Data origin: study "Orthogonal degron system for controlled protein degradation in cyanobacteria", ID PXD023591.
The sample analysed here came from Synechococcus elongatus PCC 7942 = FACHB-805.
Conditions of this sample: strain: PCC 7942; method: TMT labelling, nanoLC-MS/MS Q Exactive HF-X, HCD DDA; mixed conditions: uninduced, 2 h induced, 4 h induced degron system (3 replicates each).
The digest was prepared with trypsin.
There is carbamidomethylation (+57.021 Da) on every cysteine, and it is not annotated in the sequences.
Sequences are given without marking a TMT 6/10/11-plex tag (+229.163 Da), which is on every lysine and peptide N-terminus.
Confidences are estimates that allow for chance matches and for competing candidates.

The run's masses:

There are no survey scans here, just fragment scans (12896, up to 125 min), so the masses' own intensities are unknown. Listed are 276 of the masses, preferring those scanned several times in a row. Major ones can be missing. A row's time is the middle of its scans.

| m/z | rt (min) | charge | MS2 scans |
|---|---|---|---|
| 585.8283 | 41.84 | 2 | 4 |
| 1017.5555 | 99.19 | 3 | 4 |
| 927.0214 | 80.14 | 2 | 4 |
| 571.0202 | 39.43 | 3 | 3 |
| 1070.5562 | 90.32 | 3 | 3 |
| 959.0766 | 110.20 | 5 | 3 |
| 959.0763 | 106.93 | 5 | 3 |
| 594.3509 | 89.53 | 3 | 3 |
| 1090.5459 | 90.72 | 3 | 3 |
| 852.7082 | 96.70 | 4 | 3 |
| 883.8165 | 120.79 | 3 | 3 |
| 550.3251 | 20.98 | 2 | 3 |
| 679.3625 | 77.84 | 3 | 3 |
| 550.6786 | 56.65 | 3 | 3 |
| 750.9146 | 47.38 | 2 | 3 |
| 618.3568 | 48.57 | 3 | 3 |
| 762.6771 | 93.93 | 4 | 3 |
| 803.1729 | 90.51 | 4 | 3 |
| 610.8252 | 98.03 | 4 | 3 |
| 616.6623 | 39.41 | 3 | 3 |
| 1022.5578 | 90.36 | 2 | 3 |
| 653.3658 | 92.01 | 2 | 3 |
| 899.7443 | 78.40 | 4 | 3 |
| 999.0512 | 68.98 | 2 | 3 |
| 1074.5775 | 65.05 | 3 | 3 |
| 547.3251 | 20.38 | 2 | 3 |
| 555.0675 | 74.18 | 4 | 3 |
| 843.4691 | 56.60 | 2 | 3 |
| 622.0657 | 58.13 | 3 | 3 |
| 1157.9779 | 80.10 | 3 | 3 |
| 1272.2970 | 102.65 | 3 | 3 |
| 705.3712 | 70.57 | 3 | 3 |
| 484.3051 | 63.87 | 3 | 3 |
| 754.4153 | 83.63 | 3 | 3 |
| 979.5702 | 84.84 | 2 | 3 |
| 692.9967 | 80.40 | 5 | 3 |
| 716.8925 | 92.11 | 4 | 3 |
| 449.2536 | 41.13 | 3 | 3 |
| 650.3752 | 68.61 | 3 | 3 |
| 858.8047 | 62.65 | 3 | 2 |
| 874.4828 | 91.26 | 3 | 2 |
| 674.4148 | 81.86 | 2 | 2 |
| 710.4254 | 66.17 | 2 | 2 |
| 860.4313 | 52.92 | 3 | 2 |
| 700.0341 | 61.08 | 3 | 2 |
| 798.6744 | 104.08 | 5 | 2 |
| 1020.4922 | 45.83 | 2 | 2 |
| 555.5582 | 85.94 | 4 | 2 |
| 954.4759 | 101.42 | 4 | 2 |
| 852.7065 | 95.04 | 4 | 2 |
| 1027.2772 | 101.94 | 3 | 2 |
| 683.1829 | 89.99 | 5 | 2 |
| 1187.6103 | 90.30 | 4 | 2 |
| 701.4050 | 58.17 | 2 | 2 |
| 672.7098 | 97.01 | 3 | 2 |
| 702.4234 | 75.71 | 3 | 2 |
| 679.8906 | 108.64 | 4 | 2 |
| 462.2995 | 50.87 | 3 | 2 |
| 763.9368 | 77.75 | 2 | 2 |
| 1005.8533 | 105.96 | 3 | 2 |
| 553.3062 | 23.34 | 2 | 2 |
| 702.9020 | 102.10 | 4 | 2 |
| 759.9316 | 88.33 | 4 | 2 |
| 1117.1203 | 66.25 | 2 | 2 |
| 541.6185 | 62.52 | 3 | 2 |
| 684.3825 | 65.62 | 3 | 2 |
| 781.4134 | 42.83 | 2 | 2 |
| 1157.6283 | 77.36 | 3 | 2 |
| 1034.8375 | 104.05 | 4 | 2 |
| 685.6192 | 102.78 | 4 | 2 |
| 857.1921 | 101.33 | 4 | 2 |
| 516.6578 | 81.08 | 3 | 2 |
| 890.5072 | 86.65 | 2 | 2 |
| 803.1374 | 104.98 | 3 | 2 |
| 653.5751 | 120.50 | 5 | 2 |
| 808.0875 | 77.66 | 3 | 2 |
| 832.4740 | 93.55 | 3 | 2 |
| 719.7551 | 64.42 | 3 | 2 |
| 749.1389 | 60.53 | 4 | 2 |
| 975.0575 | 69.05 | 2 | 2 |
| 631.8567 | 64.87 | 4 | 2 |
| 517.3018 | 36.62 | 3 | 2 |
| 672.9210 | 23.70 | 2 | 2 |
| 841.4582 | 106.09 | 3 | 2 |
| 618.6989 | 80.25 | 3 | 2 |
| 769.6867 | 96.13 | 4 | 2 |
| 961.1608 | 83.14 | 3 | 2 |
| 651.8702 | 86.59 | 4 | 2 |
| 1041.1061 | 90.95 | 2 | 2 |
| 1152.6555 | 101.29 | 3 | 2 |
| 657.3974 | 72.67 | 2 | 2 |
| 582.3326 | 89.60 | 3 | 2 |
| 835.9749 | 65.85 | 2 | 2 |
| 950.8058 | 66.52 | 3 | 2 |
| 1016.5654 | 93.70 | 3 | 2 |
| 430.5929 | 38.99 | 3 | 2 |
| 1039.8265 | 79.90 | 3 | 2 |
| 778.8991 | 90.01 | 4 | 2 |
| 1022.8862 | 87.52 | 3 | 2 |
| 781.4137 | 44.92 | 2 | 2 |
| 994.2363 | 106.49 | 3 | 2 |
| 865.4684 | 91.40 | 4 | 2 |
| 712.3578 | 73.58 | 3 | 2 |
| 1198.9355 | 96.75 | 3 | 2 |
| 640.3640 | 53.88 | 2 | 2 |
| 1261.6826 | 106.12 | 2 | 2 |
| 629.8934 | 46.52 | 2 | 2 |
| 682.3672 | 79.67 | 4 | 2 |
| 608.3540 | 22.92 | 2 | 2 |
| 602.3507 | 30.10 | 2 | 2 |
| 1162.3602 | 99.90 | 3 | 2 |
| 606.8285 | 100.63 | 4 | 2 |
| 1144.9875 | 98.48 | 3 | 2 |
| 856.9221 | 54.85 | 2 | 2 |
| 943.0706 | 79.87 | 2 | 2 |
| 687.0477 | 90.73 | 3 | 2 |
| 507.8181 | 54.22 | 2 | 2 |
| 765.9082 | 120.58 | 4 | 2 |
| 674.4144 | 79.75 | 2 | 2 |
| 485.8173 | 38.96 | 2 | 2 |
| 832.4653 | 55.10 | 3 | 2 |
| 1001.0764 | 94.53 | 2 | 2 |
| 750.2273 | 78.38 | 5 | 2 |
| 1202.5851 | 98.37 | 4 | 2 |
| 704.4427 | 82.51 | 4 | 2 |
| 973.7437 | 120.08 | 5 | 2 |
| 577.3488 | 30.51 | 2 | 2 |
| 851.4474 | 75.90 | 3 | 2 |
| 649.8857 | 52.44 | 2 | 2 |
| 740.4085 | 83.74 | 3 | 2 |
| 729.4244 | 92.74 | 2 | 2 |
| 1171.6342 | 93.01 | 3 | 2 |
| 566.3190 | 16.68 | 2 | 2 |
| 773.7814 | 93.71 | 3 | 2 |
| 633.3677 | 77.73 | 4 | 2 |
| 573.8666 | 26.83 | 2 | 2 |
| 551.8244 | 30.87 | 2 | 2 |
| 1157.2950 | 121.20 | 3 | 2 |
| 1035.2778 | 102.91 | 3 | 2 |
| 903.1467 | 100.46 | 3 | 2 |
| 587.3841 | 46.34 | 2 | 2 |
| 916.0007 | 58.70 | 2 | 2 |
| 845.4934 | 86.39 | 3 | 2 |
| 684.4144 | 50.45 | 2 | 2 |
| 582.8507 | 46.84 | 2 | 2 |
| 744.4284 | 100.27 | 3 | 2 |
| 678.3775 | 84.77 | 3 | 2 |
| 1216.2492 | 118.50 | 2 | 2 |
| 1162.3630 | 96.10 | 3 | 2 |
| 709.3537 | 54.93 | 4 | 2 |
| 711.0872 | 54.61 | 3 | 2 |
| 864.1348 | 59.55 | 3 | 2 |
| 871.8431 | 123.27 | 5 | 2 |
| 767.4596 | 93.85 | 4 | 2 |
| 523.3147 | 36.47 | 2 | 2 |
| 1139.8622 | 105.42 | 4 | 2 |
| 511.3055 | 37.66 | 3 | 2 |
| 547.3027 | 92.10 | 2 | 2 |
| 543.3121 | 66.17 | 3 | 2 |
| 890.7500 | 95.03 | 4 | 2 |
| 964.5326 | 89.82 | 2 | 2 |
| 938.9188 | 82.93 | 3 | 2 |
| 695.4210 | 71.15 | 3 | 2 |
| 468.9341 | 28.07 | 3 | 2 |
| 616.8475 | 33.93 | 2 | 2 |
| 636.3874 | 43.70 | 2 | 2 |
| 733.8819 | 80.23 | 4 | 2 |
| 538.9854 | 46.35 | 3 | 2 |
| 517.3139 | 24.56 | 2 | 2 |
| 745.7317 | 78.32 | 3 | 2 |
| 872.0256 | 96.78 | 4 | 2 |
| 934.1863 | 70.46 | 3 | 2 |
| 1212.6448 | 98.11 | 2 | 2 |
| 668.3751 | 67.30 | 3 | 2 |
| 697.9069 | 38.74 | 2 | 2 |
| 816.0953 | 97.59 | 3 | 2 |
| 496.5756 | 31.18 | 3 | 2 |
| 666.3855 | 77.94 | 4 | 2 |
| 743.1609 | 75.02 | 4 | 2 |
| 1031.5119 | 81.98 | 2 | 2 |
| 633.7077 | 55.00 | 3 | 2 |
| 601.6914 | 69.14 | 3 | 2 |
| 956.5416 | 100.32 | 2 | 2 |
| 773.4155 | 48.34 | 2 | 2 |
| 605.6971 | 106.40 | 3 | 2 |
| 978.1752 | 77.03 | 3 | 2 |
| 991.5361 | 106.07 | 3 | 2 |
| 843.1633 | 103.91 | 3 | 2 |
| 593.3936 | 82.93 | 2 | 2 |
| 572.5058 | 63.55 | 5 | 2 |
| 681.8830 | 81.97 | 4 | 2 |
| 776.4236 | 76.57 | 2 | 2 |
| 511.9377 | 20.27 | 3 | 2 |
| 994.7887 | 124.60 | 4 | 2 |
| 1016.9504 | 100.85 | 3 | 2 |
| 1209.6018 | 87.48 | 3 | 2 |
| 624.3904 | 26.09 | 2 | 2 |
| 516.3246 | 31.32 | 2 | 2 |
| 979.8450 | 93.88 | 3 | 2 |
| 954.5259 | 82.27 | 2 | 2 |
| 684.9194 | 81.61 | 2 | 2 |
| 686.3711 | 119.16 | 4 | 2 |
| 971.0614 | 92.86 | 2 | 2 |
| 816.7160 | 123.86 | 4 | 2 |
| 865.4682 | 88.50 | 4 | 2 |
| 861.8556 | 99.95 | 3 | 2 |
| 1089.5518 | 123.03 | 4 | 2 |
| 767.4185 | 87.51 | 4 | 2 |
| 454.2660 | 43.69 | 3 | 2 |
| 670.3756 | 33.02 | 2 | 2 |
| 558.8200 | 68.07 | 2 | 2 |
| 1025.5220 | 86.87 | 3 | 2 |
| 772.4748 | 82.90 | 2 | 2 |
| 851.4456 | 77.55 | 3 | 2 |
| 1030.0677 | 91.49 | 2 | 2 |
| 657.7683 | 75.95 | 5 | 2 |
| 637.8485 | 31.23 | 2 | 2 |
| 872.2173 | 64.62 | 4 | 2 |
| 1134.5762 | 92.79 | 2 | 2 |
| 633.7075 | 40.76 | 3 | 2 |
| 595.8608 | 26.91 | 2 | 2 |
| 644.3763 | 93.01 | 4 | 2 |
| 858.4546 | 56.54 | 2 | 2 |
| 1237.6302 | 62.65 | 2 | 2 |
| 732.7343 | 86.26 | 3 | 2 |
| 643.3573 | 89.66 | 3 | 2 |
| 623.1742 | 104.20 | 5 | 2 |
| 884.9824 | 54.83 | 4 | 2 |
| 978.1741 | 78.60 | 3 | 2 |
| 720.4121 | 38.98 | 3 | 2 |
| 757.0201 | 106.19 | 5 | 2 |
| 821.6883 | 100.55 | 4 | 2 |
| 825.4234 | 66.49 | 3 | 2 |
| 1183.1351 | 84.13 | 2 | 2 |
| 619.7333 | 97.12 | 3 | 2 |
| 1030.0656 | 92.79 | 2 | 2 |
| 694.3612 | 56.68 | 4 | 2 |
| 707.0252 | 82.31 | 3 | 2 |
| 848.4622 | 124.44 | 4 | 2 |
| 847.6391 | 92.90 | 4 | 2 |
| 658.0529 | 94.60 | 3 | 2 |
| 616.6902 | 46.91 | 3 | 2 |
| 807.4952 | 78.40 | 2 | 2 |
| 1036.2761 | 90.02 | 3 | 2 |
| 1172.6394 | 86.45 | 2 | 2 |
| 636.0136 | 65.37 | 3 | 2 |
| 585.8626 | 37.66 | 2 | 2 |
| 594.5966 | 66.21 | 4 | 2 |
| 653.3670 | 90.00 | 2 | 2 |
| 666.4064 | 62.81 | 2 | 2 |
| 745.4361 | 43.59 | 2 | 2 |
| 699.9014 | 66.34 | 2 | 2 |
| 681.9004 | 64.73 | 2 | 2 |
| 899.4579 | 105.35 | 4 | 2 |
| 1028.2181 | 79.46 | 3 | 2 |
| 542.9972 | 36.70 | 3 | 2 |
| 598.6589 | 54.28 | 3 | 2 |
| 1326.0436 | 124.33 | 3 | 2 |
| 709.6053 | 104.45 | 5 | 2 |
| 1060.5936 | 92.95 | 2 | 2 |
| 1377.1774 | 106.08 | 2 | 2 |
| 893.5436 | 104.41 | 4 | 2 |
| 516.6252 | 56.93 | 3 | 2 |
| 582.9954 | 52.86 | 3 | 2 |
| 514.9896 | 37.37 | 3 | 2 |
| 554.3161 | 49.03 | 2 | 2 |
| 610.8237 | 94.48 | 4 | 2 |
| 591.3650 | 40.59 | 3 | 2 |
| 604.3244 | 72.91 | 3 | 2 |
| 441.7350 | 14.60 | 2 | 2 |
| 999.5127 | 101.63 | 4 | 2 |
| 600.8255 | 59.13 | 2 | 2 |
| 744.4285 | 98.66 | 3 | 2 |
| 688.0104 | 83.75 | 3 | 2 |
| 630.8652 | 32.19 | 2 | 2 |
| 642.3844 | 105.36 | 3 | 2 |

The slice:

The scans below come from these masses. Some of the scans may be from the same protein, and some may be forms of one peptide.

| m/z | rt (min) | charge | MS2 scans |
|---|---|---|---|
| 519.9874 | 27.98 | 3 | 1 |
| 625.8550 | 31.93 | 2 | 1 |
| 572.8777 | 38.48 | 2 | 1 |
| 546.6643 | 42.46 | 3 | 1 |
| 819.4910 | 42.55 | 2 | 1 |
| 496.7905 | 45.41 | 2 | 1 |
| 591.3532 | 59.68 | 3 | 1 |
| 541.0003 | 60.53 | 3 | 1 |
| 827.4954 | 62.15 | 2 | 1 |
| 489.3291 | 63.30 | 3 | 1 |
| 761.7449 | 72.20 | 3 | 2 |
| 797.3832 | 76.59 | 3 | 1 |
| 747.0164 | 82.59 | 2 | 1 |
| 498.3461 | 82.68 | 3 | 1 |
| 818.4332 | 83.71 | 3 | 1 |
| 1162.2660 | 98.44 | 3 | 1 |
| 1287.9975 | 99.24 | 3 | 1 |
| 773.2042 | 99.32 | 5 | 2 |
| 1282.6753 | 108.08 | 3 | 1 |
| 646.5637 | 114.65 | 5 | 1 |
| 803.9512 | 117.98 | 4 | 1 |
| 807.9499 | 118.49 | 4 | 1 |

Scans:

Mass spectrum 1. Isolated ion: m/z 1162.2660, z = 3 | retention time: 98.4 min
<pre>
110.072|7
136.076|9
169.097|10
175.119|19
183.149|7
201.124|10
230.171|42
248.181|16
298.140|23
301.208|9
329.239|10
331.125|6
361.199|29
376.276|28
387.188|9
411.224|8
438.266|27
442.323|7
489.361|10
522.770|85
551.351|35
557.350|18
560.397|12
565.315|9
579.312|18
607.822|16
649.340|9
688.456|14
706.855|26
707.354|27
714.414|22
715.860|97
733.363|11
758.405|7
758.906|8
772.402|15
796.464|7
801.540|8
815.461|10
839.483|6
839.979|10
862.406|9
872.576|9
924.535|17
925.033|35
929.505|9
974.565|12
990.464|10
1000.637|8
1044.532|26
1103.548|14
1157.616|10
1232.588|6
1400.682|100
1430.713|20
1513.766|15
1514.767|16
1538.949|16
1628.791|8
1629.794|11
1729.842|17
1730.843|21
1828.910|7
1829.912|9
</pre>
Best hit: AHIYTNDLGTDILVTDIPAELQETAAEWR (99%)
Protein: Elongation factor G (fusA, Q31PV4)
Ions assigned: 175.119 -> y1, 361.199 -> y2, 733.363 -> y6, 862.406 -> y7, 990.464 -> y8, 1103.548 -> y9, 1232.588 -> y10, 1400.682 -> y12, 1513.766 -> y13, 1628.791 -> y14, 1729.842 -> y15, 1828.910 -> y16, 301.208 -> b1, 438.266 -> b2, 551.351 -> b3, 714.414 -> b4, 815.461 -> b5, 929.505 -> b6, 1044.532 -> b7, 522.770 -> b7 2+, 1157.616 -> b8, 579.312 -> b8 2+, 607.822 -> b9 2+, 1430.713 -> b11, 715.860 -> b11 2+, 772.402 -> b12 2+, 649.340 -> b10-H2O 2+, 706.855 -> b11-H2O 2+, 707.354 -> b11-NH3 2+, 169.097 -> int. PA, 201.124 -> int. VT, 298.140 -> int. PAE, 331.125 -> int. TND, 387.188 -> int. DLGT, 411.224 -> int. IPAE, 110.072 -> imm H, 136.076 -> imm Y, 230.171 -> intact tag, 1514.767 -> y13 13C, 1629.794 -> y14 13C, 1730.843 -> y15 13C, 1829.912 -> y16 13C

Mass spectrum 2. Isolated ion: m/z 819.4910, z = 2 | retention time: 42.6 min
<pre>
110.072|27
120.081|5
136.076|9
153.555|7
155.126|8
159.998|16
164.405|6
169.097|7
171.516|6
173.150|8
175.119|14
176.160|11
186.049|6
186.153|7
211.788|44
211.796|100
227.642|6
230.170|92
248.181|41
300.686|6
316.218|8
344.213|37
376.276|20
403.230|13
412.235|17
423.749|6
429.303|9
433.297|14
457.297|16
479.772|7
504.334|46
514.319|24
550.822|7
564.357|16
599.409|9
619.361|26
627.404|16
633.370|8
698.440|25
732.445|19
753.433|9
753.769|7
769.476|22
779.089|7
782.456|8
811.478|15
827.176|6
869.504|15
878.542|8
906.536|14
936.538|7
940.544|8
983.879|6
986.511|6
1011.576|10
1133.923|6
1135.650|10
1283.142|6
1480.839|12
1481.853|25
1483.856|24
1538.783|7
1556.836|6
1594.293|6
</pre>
Best hit: NIGIAAHIDAGK (99%)
Protein: Elongation factor G (fusA, Q31PV4)
Ions assigned: 376.276 -> y1, 433.297 -> y2, 504.334 -> y3, 619.361 -> y4, 732.445 -> y5, 869.504 -> y6, 940.544 -> y7, 1011.576 -> y8, 344.213 -> b1, 457.297 -> b2, 514.319 -> b3, 627.404 -> b4, 698.440 -> b5, 769.476 -> b6, 906.536 -> b7, 316.218 -> a1, 429.303 -> a2, 599.409 -> a4, 878.542 -> a7, 110.072 -> imm H, 230.170 -> intact tag

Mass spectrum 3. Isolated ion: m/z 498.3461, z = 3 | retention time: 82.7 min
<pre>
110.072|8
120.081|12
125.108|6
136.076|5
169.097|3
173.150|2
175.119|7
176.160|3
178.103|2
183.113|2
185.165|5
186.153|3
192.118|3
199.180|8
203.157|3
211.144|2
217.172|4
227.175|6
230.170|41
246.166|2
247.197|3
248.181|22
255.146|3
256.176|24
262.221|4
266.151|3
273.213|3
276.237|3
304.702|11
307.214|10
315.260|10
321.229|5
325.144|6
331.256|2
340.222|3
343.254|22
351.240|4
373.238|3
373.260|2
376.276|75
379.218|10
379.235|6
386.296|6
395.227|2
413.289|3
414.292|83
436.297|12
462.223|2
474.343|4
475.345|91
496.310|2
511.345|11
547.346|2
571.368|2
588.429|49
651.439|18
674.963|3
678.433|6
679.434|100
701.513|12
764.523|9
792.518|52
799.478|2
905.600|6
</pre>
Best hit: IAPPALLLVK (99%)
Protein: DUF3155 domain-containing protein (Synpcc7942_0452, Q31R35)
Ions assigned: 376.276 -> y1, 475.345 -> y2, 588.429 -> y3, 701.513 -> y4, 343.254 -> b1, 414.292 -> b2, 511.345 -> b3, 679.434 -> b5, 792.518 -> b6, 905.600 -> b7, 315.260 -> a1, 386.296 -> a2, 651.439 -> a5, 764.523 -> a6, 169.097 -> int. AP, 199.180 -> int. LL-CO, 227.175 -> int. LL, 266.151 -> int. APP, 379.235 -> int. PPAL, 230.170 -> intact tag

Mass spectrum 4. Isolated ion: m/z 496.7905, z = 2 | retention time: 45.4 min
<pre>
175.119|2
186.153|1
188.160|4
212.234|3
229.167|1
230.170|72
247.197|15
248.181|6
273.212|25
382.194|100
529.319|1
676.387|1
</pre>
Best hit: ADLFAAR (90%)
Protein: Gluconokinase (Synpcc7942_0148, Q31RY9)
Ions assigned: 175.119 -> y1, 529.319 -> b3, 676.387 -> b4, 273.212 -> a1, 230.170 -> intact tag

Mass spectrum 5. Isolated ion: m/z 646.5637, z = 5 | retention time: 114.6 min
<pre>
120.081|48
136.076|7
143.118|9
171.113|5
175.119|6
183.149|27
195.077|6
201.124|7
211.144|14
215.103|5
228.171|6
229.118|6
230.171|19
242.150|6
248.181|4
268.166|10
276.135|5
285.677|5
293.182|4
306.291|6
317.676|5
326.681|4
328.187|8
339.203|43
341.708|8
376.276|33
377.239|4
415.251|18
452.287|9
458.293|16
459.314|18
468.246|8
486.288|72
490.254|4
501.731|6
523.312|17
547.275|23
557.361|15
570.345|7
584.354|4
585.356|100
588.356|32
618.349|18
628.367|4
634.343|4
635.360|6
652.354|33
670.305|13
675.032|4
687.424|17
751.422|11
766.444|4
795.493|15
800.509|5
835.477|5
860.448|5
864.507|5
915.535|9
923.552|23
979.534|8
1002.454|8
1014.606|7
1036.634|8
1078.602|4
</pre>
Best hit: ANAVPIQIPIGAESDFQGIVDLVEM(ox)K (90%)
Protein: Elongation factor G (fusA, Q31PV4)
Ions assigned: 376.276 -> y1, 523.312 -> y2, 652.354 -> y3, 326.681 -> y3 2+, 751.422 -> y4, 864.507 -> y5, 979.534 -> y6, 1078.602 -> y7, 415.251 -> b2, 486.288 -> b3, 585.356 -> b4, 795.493 -> b6, 923.552 -> b7, 1036.634 -> b8, 459.314 -> y2-CH4SO, 588.356 -> y3-CH4SO, 634.343 -> y3-H2O, 317.676 -> y3-H2O 2+, 687.424 -> y4-CH4SO, 800.509 -> y5-CH4SO, 915.535 -> y6-CH4SO, 1014.606 -> y7-CH4SO, 458.293 -> a3, 557.361 -> a4, 143.118 -> int. AV-CO, 171.113 -> int. AV, 183.149 -> int. PI-CO, 201.124 -> int. DL-CO, 211.144 -> int. PI, 215.103 -> int. VD, 229.118 -> int. DL, 242.150 -> int. IQ, 268.166 -> int. AVP, 276.135 -> int. FQ, 328.187 -> int. IVD, 339.203 -> int. PIQ, 452.287 -> int. PIQI, 468.246 -> int. PIGAE, 120.081 -> imm F, 230.171 -> intact tag

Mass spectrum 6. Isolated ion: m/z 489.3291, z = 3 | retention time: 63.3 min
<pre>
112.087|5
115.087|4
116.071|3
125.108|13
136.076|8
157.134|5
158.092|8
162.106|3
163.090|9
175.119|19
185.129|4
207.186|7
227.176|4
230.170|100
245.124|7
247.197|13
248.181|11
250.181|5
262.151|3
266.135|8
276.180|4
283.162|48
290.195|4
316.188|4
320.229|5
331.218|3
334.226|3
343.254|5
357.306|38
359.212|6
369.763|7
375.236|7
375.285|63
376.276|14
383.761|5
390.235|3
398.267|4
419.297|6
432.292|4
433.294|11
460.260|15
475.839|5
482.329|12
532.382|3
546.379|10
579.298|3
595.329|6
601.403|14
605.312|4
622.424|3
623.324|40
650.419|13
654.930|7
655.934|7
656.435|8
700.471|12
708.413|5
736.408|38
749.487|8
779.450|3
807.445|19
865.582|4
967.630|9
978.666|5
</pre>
Best hit: LRPAVVLLLSR (99%)
Protein: Trans-hexaprenyltranstransferase (Synpcc7942_2362, Q31KM7)
Ions assigned: 175.119 -> y1, 262.151 -> y2, 375.236 -> y3, 601.403 -> y5, 700.471 -> y6, 967.630 -> y9, 343.254 -> b1, 250.181 -> b2 2+, 334.226 -> b4 2+, 383.761 -> b5 2+, 865.582 -> b6, 433.294 -> b6 2+, 978.666 -> b7, 546.379 -> b8 2+, 158.092 -> y1-NH3, 245.124 -> y2-NH3, 482.329 -> b2-NH3, 290.195 -> b3-NH3 2+, 650.419 -> b4-NH3, 749.487 -> b5-NH3, 112.087 -> imm R-NH3, 230.170 -> intact tag

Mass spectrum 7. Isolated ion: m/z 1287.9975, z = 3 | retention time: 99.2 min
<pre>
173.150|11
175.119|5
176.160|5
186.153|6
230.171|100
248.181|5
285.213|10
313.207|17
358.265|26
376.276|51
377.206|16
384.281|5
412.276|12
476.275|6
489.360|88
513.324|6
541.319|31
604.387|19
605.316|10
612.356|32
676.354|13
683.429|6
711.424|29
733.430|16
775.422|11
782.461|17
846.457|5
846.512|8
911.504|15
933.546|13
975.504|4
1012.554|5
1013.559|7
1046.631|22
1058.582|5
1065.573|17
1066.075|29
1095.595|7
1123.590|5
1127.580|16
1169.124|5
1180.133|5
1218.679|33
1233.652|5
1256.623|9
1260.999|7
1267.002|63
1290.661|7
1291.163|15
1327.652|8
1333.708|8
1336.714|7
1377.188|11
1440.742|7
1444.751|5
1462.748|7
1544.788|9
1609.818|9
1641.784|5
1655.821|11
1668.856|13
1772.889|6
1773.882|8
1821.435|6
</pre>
Best hit: M(ox)VEAVAETDEALLDKYFEDGDLSIEDIK (99%)
Protein: Elongation factor G (fusA, Q31PV4)
Ions assigned: 376.276 -> y1, 489.360 -> y2, 604.387 -> y3, 733.430 -> y4, 846.512 -> y5, 933.546 -> y6, 1046.631 -> y7, 1218.679 -> y9, 1333.708 -> y10, 1462.748 -> y11, 1609.818 -> y12, 1772.889 -> y13, 1065.573 -> y14 2+, 377.206 -> b1, 476.275 -> b2, 605.316 -> b3, 676.354 -> b4, 775.422 -> b5, 846.457 -> b6, 975.504 -> b7, 358.265 -> y1-H2O, 1444.751 -> y11-H2O, 412.276 -> b2-CH4SO, 541.319 -> b3-CH4SO, 612.356 -> b4-CH4SO, 711.424 -> b5-CH4SO, 782.461 -> b6-CH4SO, 911.504 -> b7-CH4SO, 1012.554 -> b8-CH4SO, 1127.580 -> b9-CH4SO, 1327.652 -> b11-CH4SO, 1440.742 -> b12-CH4SO, 1668.856 -> b14-CH4SO, 1256.623 -> b18-NH3 2+, 230.171 -> intact tag, 1066.075 -> y14 2+ 13C, 1773.882 -> y13 13C

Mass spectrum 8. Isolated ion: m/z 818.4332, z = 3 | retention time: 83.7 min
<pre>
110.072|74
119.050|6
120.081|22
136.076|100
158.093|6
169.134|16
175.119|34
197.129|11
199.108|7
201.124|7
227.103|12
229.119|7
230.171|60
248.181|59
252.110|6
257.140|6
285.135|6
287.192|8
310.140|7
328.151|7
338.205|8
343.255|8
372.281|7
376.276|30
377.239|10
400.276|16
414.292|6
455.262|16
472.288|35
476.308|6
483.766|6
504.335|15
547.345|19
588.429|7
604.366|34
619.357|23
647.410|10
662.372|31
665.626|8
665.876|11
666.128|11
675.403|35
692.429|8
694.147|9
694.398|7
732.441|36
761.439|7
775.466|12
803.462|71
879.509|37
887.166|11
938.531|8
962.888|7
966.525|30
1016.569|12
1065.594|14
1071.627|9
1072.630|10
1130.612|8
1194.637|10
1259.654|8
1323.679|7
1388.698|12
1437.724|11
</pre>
Best hit: GLFGAQYVEENHFLFPSLR (99%)
Protein: DUF3155 domain-containing protein (Synpcc7942_0452, Q31R35)
Ions assigned: 175.119 -> y1, 472.288 -> y4, 619.357 -> y5, 732.441 -> y6, 879.509 -> y7, 1016.569 -> y8, 1130.612 -> y9, 1259.654 -> y10, 1388.698 -> y11, 287.192 -> b1, 400.276 -> b2, 547.345 -> b3, 604.366 -> b4, 675.403 -> b5, 803.462 -> b6, 966.525 -> b7, 1065.594 -> b8, 1194.637 -> b9, 1323.679 -> b10, 1437.724 -> b11, 158.093 -> y1-NH3, 455.262 -> y4-NH3, 372.281 -> a2, 647.410 -> a5, 775.466 -> a6, 938.531 -> a7, 201.124 -> int. SL, 229.119 -> int. VE, 252.110 -> int. NH, 257.140 -> int. HF-CO, 285.135 -> int. HF, 110.072 -> imm H, 120.081 -> imm F, 136.076 -> imm Y, 230.171 -> intact tag

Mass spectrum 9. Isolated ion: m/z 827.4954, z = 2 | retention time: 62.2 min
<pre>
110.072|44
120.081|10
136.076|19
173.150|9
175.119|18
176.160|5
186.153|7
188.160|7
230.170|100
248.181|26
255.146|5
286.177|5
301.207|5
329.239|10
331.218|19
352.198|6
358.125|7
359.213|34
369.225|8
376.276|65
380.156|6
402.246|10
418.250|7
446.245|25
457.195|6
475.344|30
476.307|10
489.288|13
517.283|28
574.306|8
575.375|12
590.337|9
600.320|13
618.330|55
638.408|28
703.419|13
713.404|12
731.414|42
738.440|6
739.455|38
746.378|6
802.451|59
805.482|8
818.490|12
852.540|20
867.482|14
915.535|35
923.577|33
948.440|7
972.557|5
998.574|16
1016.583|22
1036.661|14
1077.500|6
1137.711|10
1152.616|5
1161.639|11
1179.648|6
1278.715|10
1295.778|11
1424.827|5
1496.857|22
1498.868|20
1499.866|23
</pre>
Best hit: no reliable match
Some peaks fit a peptide that may have been co-isolated: VFVYEVEGLHQSDQTDLNR (3+, m/z 826.75): 175.119 -> y1, 402.246 -> y3, 476.307 -> b2, 575.375 -> b3, 738.440 -> b4, 746.378 -> y6, 867.482 -> b5, 948.440 -> y8, 1152.616 -> b8

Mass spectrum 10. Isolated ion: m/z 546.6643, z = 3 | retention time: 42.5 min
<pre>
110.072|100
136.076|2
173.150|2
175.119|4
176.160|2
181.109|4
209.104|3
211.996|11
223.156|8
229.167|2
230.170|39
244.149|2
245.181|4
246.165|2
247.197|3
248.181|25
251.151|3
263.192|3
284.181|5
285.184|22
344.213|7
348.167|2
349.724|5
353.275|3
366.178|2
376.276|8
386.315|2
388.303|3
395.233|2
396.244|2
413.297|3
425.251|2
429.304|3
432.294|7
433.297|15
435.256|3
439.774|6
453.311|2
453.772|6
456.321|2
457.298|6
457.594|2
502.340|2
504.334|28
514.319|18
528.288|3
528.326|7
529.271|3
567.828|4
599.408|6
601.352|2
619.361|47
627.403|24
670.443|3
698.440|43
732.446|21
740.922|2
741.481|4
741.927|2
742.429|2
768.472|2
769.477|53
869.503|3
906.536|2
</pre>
Same neutral mass as scan 2, in a different charge state and at about the same time. Shared peaks include that scan's b6, b7, y1, y2, y3, y4, y5 and y6.
Best hit: NIGIAAHIDAGK (99%)
Protein: Elongation factor G (fusA, Q31PV4)
Ions assigned: 376.276 -> y1, 433.297 -> y2, 504.334 -> y3, 619.361 -> y4, 732.446 -> y5, 869.503 -> y6, 435.256 -> y6 2+, 344.213 -> b1, 457.298 -> b2, 514.319 -> b3, 627.403 -> b4, 698.440 -> b5, 769.477 -> b6, 906.536 -> b7, 453.772 -> b7 2+, 567.828 -> b9 2+, 601.352 -> y4-H2O, 429.304 -> a2, 599.408 -> a4, 670.443 -> a5, 741.481 -> a6, 181.109 -> int. AH-CO, 209.104 -> int. AH, 223.156 -> int. HI-CO, 251.151 -> int. HI, 366.178 -> int. HID, 110.072 -> imm H, 230.170 -> intact tag

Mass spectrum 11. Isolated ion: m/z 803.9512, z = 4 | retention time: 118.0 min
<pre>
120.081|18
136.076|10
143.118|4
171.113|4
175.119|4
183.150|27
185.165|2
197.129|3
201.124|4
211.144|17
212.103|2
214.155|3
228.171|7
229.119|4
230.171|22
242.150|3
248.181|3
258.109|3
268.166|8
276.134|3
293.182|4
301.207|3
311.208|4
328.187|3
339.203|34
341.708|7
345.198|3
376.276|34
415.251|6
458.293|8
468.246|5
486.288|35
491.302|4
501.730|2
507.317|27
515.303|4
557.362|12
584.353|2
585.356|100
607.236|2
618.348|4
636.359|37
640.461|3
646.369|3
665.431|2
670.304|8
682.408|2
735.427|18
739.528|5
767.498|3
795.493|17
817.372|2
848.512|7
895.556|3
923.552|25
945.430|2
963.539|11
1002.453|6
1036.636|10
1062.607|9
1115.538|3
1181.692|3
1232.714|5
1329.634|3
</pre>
Compared with scan 5, the neutral mass is about 16.01 Da lighter. The peaks in common include that scan's b2, b3, b4, b6, b7, b8 and y1. Moved by the same mass: scan 5's y2 to 507.317, y3 to 636.359, y4 to 735.427, y5 to 848.512, y6 to 963.539.
Best hit: ANAVPIQIPIGAESDFQGIVDLVEMK (99%)
Protein: Elongation factor G (fusA, Q31PV4)
Ions assigned: 376.276 -> y1, 507.317 -> y2, 636.359 -> y3, 735.427 -> y4, 848.512 -> y5, 963.539 -> y6, 1062.607 -> y7, 1232.714 -> y9, 301.207 -> b1, 415.251 -> b2, 486.288 -> b3, 585.356 -> b4, 682.408 -> b5, 795.493 -> b6, 923.552 -> b7, 1036.636 -> b8, 618.348 -> y3-H2O, 458.293 -> a3, 557.362 -> a4, 767.498 -> a6, 895.556 -> a7, 143.118 -> int. AV-CO, 171.113 -> int. AV, 183.150 -> int. PI-CO, 197.129 -> int. VP, 201.124 -> int. DL-CO, 211.144 -> int. PI, 214.155 -> int. IQ-CO, 229.119 -> int. DL, 242.150 -> int. IQ, 258.109 -> int. GAE, 268.166 -> int. AVP, 276.134 -> int. FQ, 328.187 -> int. IVD, 339.203 -> int. PIQ, 468.246 -> int. PIGAE, 120.081 -> imm F, 230.171 -> intact tag

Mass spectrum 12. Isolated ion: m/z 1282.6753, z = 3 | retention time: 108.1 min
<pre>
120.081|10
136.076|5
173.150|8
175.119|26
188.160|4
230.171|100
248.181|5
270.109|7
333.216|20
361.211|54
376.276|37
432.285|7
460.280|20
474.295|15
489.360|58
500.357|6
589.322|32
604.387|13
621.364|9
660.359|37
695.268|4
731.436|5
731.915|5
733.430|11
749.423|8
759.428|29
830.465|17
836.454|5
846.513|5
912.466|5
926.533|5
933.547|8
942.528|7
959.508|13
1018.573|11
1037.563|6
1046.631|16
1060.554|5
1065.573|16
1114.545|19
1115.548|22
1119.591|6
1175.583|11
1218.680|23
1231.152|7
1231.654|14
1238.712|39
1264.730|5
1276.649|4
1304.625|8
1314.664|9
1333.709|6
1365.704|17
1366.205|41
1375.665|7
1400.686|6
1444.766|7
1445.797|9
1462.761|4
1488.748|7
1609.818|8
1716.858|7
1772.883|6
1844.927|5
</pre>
Compared with scan 7, the neutral mass is about 15.97 Da lighter. The peaks in common include scan 7's y6, y7, y9, y10, y11, y12, y13 and y14 2+.
Best hit: MVEAVAETDEALLDKYFEDGDLSIEDIK (99%)
Protein: Elongation factor G (fusA, Q31PV4)
Ions assigned: 376.276 -> y1, 489.360 -> y2, 604.387 -> y3, 733.430 -> y4, 846.513 -> y5, 933.547 -> y6, 1046.631 -> y7, 1218.680 -> y9, 1333.709 -> y10, 1462.761 -> y11, 1609.818 -> y12, 1772.883 -> y13, 1065.573 -> y14 2+, 361.211 -> b1, 460.280 -> b2, 589.322 -> b3, 660.359 -> b4, 759.428 -> b5, 830.465 -> b6, 959.508 -> b7, 1060.554 -> b8, 1175.583 -> b9, 1304.625 -> b10, 1375.665 -> b11, 1488.748 -> b12, 1716.858 -> b14, 1037.563 -> b15 2+, 1314.664 -> b19 2+, 1400.686 -> b21 2+, 333.216 -> a1, 432.285 -> a2, 731.436 -> a5, 120.081 -> imm F, 136.076 -> imm Y, 230.171 -> intact tag

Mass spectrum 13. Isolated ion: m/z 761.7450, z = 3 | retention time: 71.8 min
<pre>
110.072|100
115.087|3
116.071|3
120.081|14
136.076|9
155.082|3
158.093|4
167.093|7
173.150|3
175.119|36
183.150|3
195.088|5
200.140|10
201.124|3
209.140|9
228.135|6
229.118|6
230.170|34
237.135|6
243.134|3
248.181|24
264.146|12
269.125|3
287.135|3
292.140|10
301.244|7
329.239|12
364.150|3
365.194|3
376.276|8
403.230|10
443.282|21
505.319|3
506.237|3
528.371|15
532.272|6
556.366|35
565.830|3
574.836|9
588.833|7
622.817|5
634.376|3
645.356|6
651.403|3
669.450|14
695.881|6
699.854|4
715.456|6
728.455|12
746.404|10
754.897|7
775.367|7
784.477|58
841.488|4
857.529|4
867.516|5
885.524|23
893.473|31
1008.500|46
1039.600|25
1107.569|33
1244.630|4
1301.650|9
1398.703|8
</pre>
Best hit: VNIIDTPGHVDFTIEVER (99%)
Protein: Elongation factor G (fusA, Q31PV4)
Ions assigned: 175.119 -> y1, 403.230 -> y3, 532.272 -> y4, 645.356 -> y5, 746.404 -> y6, 893.473 -> y7, 1008.500 -> y8, 1107.569 -> y9, 1244.630 -> y10, 622.817 -> y10 2+, 1301.650 -> y11, 1398.703 -> y12, 699.854 -> y12 2+, 329.239 -> b1, 443.282 -> b2, 556.366 -> b3, 669.450 -> b4, 784.477 -> b5, 885.524 -> b6, 1039.600 -> b8, 588.833 -> b9 2+, 695.881 -> b11 2+, 158.093 -> y1-NH3, 287.135 -> y2-NH3, 365.194 -> y6-NH3 2+, 867.516 -> b6-H2O, 301.244 -> a1, 528.371 -> a3, 857.529 -> a6, 155.082 -> int. PG, 167.093 -> int. GH-CO, 195.088 -> int. GH, 200.140 -> int. NI-CO, 201.124 -> int. ID-CO, 209.140 -> int. HV-CO, 228.135 -> int. NI, 229.118 -> int. ID, 237.135 -> int. HV, 243.134 -> int. IE, 292.140 -> int. PGH, 364.150 -> int. DFT, 506.237 -> int. PGHVD, 110.072 -> imm H, 120.081 -> imm F, 230.170 -> intact tag

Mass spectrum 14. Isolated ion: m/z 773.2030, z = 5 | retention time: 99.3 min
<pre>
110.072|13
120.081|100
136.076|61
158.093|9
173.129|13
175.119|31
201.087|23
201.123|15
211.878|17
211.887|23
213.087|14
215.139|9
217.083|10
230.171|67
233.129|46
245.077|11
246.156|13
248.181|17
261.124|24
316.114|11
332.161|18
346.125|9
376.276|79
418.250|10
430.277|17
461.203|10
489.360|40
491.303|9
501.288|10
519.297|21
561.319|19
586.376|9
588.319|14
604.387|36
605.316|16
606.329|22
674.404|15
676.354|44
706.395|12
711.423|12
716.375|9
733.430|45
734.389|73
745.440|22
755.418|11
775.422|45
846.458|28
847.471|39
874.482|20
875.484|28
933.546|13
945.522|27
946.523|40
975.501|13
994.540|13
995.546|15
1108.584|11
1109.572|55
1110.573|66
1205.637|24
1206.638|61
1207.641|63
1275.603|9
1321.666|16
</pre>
Same neutral mass as scan 7, in a different charge state and at about the same time. The peaks in common include scan 7's b5, b6, b7, y1, y2, y3, y4 and y6.
Best hit: M(ox)VEAVAETDEALLDKYFEDGDLSIEDIK (90%)
Protein: Elongation factor G (fusA, Q31PV4)
Ions assigned: 376.276 -> y1, 489.360 -> y2, 604.387 -> y3, 733.430 -> y4, 933.546 -> y6, 605.316 -> b3, 676.354 -> b4, 775.422 -> b5, 846.458 -> b6, 975.501 -> b7, 586.376 -> y3-H2O, 711.423 -> b5-CH4SO, 316.114 -> int. DEA, 346.125 -> int. ETD, 120.081 -> imm F, 136.076 -> imm Y, 230.171 -> intact tag
Likely interfering peptide: TSTSQLFDPYAEALMAIAR (3+, m/z 772.07): 175.119 -> y1, 246.156 -> y2, 418.250 -> b2, 430.277 -> y4, 519.297 -> b3, 561.319 -> y5, 606.329 -> b4, 674.404 -> y6, 734.389 -> b5, 745.440 -> y7, 847.471 -> b6, 874.482 -> y8, 945.522 -> y9, 994.540 -> b7, 1108.584 -> y10, 1109.572 -> b8, 1205.637 -> y11

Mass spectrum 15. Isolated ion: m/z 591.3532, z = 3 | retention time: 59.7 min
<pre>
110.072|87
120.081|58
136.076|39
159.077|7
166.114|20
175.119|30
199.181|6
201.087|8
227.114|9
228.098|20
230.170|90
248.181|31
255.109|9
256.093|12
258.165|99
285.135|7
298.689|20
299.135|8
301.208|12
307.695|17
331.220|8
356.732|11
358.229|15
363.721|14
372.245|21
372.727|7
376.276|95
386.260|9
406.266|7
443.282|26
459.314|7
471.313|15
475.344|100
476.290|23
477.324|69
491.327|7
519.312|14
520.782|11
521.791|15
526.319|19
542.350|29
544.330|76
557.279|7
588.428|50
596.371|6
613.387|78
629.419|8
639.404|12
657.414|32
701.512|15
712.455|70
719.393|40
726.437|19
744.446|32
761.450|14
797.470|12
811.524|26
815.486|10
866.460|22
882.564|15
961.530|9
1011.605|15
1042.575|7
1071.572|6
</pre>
Best hit: QLAAVVAEFHTK (99%)
Protein: Gluconokinase (Synpcc7942_0148, Q31RY9)
Ions assigned: 376.276 -> y1, 477.324 -> y2, 307.695 -> y3 2+, 761.450 -> y4, 961.530 -> y6, 358.229 -> b1, 471.313 -> b2, 542.350 -> b3, 613.387 -> b4, 712.455 -> b5, 811.524 -> b6, 882.564 -> b7, 1011.605 -> b8, 459.314 -> y2-H2O, 596.371 -> y3-H2O, 298.689 -> y3-H2O 2+, 110.072 -> imm H, 120.081 -> imm F, 230.170 -> intact tag

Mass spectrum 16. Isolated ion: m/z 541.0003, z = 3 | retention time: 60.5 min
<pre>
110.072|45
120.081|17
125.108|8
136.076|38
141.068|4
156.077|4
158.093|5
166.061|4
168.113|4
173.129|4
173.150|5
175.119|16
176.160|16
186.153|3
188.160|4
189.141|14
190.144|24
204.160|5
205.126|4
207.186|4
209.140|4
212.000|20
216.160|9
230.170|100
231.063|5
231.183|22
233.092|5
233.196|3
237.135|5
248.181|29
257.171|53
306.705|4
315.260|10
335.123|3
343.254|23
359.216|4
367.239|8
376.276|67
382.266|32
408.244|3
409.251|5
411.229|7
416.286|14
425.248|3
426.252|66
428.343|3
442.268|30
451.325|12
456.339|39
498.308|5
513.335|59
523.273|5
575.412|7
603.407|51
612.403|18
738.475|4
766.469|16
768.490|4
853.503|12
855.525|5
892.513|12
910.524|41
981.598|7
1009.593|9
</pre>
Best hit: ILFYSGVVHK (99%)
Protein: Elongation factor G (fusA, Q31PV4)
Ions assigned: 376.276 -> y1, 513.335 -> y2, 257.171 -> y2 2+, 612.403 -> y3, 306.705 -> y3 2+, 768.490 -> y5, 855.525 -> y6, 343.254 -> b1, 456.339 -> b2, 603.407 -> b3, 766.469 -> b4, 853.503 -> b5, 910.524 -> b6, 1009.593 -> b7, 892.513 -> b6-H2O, 315.260 -> a1, 428.343 -> a2, 575.412 -> a3, 738.475 -> a4, 981.598 -> a7, 209.140 -> int. VH-CO, 237.135 -> int. VH, 110.072 -> imm H, 120.081 -> imm F, 136.076 -> imm Y, 230.170 -> intact tag

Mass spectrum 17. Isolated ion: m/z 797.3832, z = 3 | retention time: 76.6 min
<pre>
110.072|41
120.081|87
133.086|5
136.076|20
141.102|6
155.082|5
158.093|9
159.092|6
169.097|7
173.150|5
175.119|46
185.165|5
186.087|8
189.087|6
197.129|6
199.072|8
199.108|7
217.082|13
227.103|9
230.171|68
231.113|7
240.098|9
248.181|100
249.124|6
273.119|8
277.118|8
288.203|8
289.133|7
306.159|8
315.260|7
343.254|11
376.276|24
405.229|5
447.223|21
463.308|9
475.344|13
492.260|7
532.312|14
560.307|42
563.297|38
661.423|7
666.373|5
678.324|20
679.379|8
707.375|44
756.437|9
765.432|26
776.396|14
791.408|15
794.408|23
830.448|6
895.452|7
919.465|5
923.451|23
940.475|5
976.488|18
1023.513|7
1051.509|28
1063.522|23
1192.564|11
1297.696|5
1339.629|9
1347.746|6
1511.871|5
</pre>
Best hit: GCLFSEQFESGQLDASVMR (99%)
Protein: Gluconokinase (Synpcc7942_0148, Q31RY9)
Ions assigned: 175.119 -> y1, 306.159 -> y2, 405.229 -> y3, 492.260 -> y4, 563.297 -> y5, 678.324 -> y6, 791.408 -> y7, 919.465 -> y8, 976.488 -> y9, 1063.522 -> y10, 1192.564 -> y11, 1339.629 -> y12, 447.223 -> b2, 560.307 -> b3, 707.375 -> b4, 794.408 -> b5, 923.451 -> b6, 1051.509 -> b7, 158.093 -> y1-NH3, 289.133 -> y2-NH3, 776.396 -> b5-H2O, 532.312 -> a3, 679.379 -> a4, 895.452 -> a6, 1023.513 -> a7, 186.087 -> int. GQ, 189.087 -> int. SE-CO, 199.072 -> int. SE-H2O, 217.082 -> int. SE, 249.124 -> int. FE-CO, 273.119 -> int. SGQ, 277.118 -> int. FE, 120.081 -> imm F, 230.171 -> intact tag

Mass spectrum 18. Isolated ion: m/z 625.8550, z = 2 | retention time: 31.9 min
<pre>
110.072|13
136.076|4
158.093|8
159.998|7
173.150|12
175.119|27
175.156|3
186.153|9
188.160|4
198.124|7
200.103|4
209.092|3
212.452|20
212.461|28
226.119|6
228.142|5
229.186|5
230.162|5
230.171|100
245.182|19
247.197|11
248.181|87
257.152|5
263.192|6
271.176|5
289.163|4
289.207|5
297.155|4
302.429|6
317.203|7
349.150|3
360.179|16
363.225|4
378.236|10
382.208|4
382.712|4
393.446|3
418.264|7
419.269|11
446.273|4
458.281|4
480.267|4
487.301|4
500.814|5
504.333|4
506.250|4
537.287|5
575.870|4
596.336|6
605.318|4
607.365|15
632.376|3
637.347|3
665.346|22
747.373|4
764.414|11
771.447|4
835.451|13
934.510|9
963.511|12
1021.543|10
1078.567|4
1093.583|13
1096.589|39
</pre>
Best hit: SYGQVAQIR (99%)
Protein: Gluconokinase (Synpcc7942_0148, Q31RY9)
Ions assigned: 175.119 -> y1, 487.301 -> y4, 771.447 -> y7, 934.510 -> y8, 317.203 -> b1, 480.267 -> b2, 537.287 -> b3, 665.346 -> b4, 764.414 -> b5, 835.451 -> b6, 963.511 -> b7, 158.093 -> y1-NH3, 271.176 -> y2-NH3, 289.207 -> a1, 637.347 -> a4, 349.150 -> int. YGQ, 136.076 -> imm Y, 230.171 -> intact tag

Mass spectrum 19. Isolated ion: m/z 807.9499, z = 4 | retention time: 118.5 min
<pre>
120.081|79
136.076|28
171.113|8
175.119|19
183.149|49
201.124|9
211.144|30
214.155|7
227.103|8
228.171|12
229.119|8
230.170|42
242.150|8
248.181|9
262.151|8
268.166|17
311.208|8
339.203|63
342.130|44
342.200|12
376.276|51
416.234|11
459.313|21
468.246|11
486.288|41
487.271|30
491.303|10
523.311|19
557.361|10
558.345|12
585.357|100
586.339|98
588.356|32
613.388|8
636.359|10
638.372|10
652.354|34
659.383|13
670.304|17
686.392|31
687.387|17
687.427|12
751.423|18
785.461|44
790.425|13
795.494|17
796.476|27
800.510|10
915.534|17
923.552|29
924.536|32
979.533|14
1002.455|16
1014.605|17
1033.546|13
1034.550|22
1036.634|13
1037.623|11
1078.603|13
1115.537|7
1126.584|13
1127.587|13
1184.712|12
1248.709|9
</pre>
Same neutral mass as scan 5, at another charge, but 4 min later. The peaks in common include scan 5's b7, b8, y1, y2, y3, y4, y6 and y7.
Best hit: ANAVPIQIPIGAESDFQGIVDLVEM(ox)K (90%)
Protein: Elongation factor G (fusA, Q31PV4)
Ions assigned: 376.276 -> y1, 523.311 -> y2, 652.354 -> y3, 751.423 -> y4, 979.533 -> y6, 1078.603 -> y7, 1248.709 -> y9, 486.288 -> b3, 585.357 -> b4, 795.494 -> b6, 923.552 -> b7, 1036.634 -> b8, 459.313 -> y2-CH4SO, 588.356 -> y3-CH4SO, 687.427 -> y4-CH4SO, 800.510 -> y5-CH4SO, 915.534 -> y6-CH4SO, 1014.605 -> y7-CH4SO, 1184.712 -> y9-CH4SO, 557.361 -> a4, 242.150 -> int. IGA, 268.166 -> int. AVP, 339.203 -> int. PIQ, 342.200 -> int. LVE, 468.246 -> int. PIGAE, 120.081 -> imm F, 230.170 -> intact tag

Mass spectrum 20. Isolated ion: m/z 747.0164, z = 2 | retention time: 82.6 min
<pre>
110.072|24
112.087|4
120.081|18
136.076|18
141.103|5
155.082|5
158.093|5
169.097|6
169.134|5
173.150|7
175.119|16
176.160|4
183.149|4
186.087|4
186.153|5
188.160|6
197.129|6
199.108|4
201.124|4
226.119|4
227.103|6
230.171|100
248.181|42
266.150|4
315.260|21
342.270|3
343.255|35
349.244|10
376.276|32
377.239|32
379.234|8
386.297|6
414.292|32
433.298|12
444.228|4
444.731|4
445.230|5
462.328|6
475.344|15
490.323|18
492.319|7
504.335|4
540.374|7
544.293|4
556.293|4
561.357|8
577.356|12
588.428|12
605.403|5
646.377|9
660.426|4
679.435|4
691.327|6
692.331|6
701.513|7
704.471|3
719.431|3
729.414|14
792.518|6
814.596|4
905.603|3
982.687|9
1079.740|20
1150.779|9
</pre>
The same neutral mass as scan 3, at another charge and at about the same time. The peaks in common include that scan's b2, b5, b6, b7, y1, y2, y3 and y4.
Best hit: IAPPALLLVK (99%)
Protein: DUF3155 domain-containing protein (Synpcc7942_0452, Q31R35)
Ions assigned: 376.276 -> y1, 475.344 -> y2, 588.428 -> y3, 701.513 -> y4, 814.596 -> y5, 982.687 -> y7, 1079.740 -> y8, 540.374 -> y8 2+, 1150.779 -> y9, 343.255 -> b1, 414.292 -> b2, 679.435 -> b5, 792.518 -> b6, 905.603 -> b7, 315.260 -> a1, 386.297 -> a2, 266.150 -> int. APP, 379.234 -> int. PPAL, 492.319 -> int. PPALL, 605.403 -> int. PPALLL, 230.171 -> intact tag

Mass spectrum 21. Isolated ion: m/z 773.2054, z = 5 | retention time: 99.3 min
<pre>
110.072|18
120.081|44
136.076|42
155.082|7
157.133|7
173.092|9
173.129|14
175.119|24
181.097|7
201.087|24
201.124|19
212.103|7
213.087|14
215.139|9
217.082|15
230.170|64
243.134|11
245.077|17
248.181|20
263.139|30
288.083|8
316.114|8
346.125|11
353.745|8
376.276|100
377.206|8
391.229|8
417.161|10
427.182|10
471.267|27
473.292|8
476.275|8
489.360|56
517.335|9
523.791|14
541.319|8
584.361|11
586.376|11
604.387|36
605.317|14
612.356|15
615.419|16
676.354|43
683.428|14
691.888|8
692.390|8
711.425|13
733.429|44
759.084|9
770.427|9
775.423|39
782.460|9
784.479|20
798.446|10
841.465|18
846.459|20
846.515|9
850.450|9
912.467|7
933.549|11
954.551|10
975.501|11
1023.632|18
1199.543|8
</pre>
The same precursor as scan 14 and at about the same time. Shared peaks include that scan's b5, b6, b7, y1, y2, y3, y4 and y6.
Best hit: M(ox)VEAVAETDEALLDKYFEDGDLSIEDIK (90%)
Protein: Elongation factor G (fusA, Q31PV4)
Ions assigned: 376.276 -> y1, 489.360 -> y2, 604.387 -> y3, 733.429 -> y4, 846.515 -> y5, 933.549 -> y6, 377.206 -> b1, 476.275 -> b2, 605.317 -> b3, 676.354 -> b4, 775.423 -> b5, 846.459 -> b6, 975.501 -> b7, 586.376 -> y3-H2O, 541.319 -> b3-CH4SO, 612.356 -> b4-CH4SO, 711.425 -> b5-CH4SO, 782.460 -> b6-CH4SO, 173.092 -> int. EA-CO, 173.129 -> int. LS-CO, 201.087 -> int. EA, 201.124 -> int. LS, 215.139 -> int. IE-CO, 217.082 -> int. TD, 243.134 -> int. IE, 245.077 -> int. DE, 288.083 -> int. DGD, 316.114 -> int. DEA, 346.125 -> int. ETD, 417.161 -> int. AETD, 473.292 -> int. DK, 120.081 -> imm F, 136.076 -> imm Y, 230.170 -> intact tag

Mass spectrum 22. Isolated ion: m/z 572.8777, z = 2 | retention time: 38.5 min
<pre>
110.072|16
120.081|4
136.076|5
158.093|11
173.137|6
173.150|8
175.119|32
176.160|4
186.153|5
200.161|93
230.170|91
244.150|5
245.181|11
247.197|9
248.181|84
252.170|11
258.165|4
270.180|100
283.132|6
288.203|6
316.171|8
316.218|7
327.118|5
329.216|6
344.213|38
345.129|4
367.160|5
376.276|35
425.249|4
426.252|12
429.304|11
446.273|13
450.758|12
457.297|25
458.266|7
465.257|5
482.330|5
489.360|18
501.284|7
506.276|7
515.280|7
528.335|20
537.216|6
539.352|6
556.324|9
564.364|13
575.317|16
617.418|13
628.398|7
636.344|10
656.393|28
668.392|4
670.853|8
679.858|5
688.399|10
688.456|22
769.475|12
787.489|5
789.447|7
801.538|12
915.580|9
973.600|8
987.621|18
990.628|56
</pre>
Best hit: none found

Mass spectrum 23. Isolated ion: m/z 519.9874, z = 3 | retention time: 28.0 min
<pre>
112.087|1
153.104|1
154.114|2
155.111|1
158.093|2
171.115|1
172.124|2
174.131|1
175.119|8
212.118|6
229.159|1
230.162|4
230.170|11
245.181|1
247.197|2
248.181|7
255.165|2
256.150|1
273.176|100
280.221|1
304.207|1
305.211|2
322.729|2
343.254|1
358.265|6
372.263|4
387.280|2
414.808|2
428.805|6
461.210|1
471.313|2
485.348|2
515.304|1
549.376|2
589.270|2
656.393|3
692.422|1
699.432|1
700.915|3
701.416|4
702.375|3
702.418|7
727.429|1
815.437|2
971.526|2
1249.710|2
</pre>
Best hit: KGVLIQGNDR (99%)
Protein: Elongation factor G (fusA, Q31PV4)
Ions assigned: 175.119 -> y1, 461.210 -> y4, 589.270 -> y5, 815.437 -> y7, 971.526 -> y9, 322.729 -> b2 2+, 372.263 -> b3 2+, 428.805 -> b4 2+, 485.348 -> b5 2+, 549.376 -> b6 2+, 692.422 -> b9 2+, 158.093 -> y1-NH3, 112.087 -> imm R-NH3, 230.170 -> intact tag

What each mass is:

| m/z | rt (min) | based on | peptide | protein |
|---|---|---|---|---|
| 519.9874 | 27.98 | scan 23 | KGVLIQGNDR | fusA |
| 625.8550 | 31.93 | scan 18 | SYGQVAQIR | Gluconokinase (Q31RY9) |
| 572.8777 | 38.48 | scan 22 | not assigned | - |
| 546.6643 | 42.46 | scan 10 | NIGIAAHIDAGK | fusA |
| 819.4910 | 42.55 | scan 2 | NIGIAAHIDAGK | fusA |
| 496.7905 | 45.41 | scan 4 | ADLFAAR | Gluconokinase (Q31RY9) |
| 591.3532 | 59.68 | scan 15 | QLAAVVAEFHTK | Gluconokinase (Q31RY9) |
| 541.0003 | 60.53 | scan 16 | ILFYSGVVHK | fusA |
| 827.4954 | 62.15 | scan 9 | not assigned | - |
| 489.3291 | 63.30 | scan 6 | LRPAVVLLLSR | Trans-hexaprenyltranstransferase (Q31KM7) |
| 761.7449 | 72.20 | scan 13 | VNIIDTPGHVDFTIEVER | fusA |
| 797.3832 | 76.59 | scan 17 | GCLFSEQFESGQLDASVMR | Gluconokinase (Q31RY9) |
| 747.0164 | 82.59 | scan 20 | IAPPALLLVK | DUF3155 domain-containing protein (Q31R35) |
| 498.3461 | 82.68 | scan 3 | IAPPALLLVK | DUF3155 domain-containing protein (Q31R35) |
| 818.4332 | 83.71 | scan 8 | GLFGAQYVEENHFLFPSLR | DUF3155 domain-containing protein (Q31R35) |
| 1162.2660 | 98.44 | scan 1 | AHIYTNDLGTDILVTDIPAELQETAAEWR | fusA |
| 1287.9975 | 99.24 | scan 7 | M(ox)VEAVAETDEALLDKYFEDGDLSIEDIK | fusA |
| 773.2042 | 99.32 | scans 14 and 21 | M(ox)VEAVAETDEALLDKYFEDGDLSIEDIK | fusA |
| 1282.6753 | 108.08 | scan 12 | MVEAVAETDEALLDKYFEDGDLSIEDIK | fusA |
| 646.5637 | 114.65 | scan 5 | ANAVPIQIPIGAESDFQGIVDLVEM(ox)K | fusA |
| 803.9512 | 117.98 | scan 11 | ANAVPIQIPIGAESDFQGIVDLVEMK | fusA |
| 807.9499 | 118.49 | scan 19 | ANAVPIQIPIGAESDFQGIVDLVEM(ox)K | fusA |

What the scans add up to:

- Scans 1, 2, 5, 7, 10, 11, 12, 13, 14, 16, 19, 21 and 23: 7 peptides of Elongation factor G (fusA, Q31PV4). These scans cover residues 12-23, 30-39, 77-94, 157-211, 214-241 and 246-255 of its 694 residues.
- Scans 3, 8 and 20: 2 peptides of DUF3155 domain-containing protein (Synpcc7942_0452, Q31R35). These scans cover residues 83-92 and 107-125 of its 159 residues.
- Scans 4, 15, 17 and 18: 4 peptides of Gluconokinase (Synpcc7942_0148, Q31RY9). These scans cover residues 117-147, 156-164 and 202-208 of its 514 residues.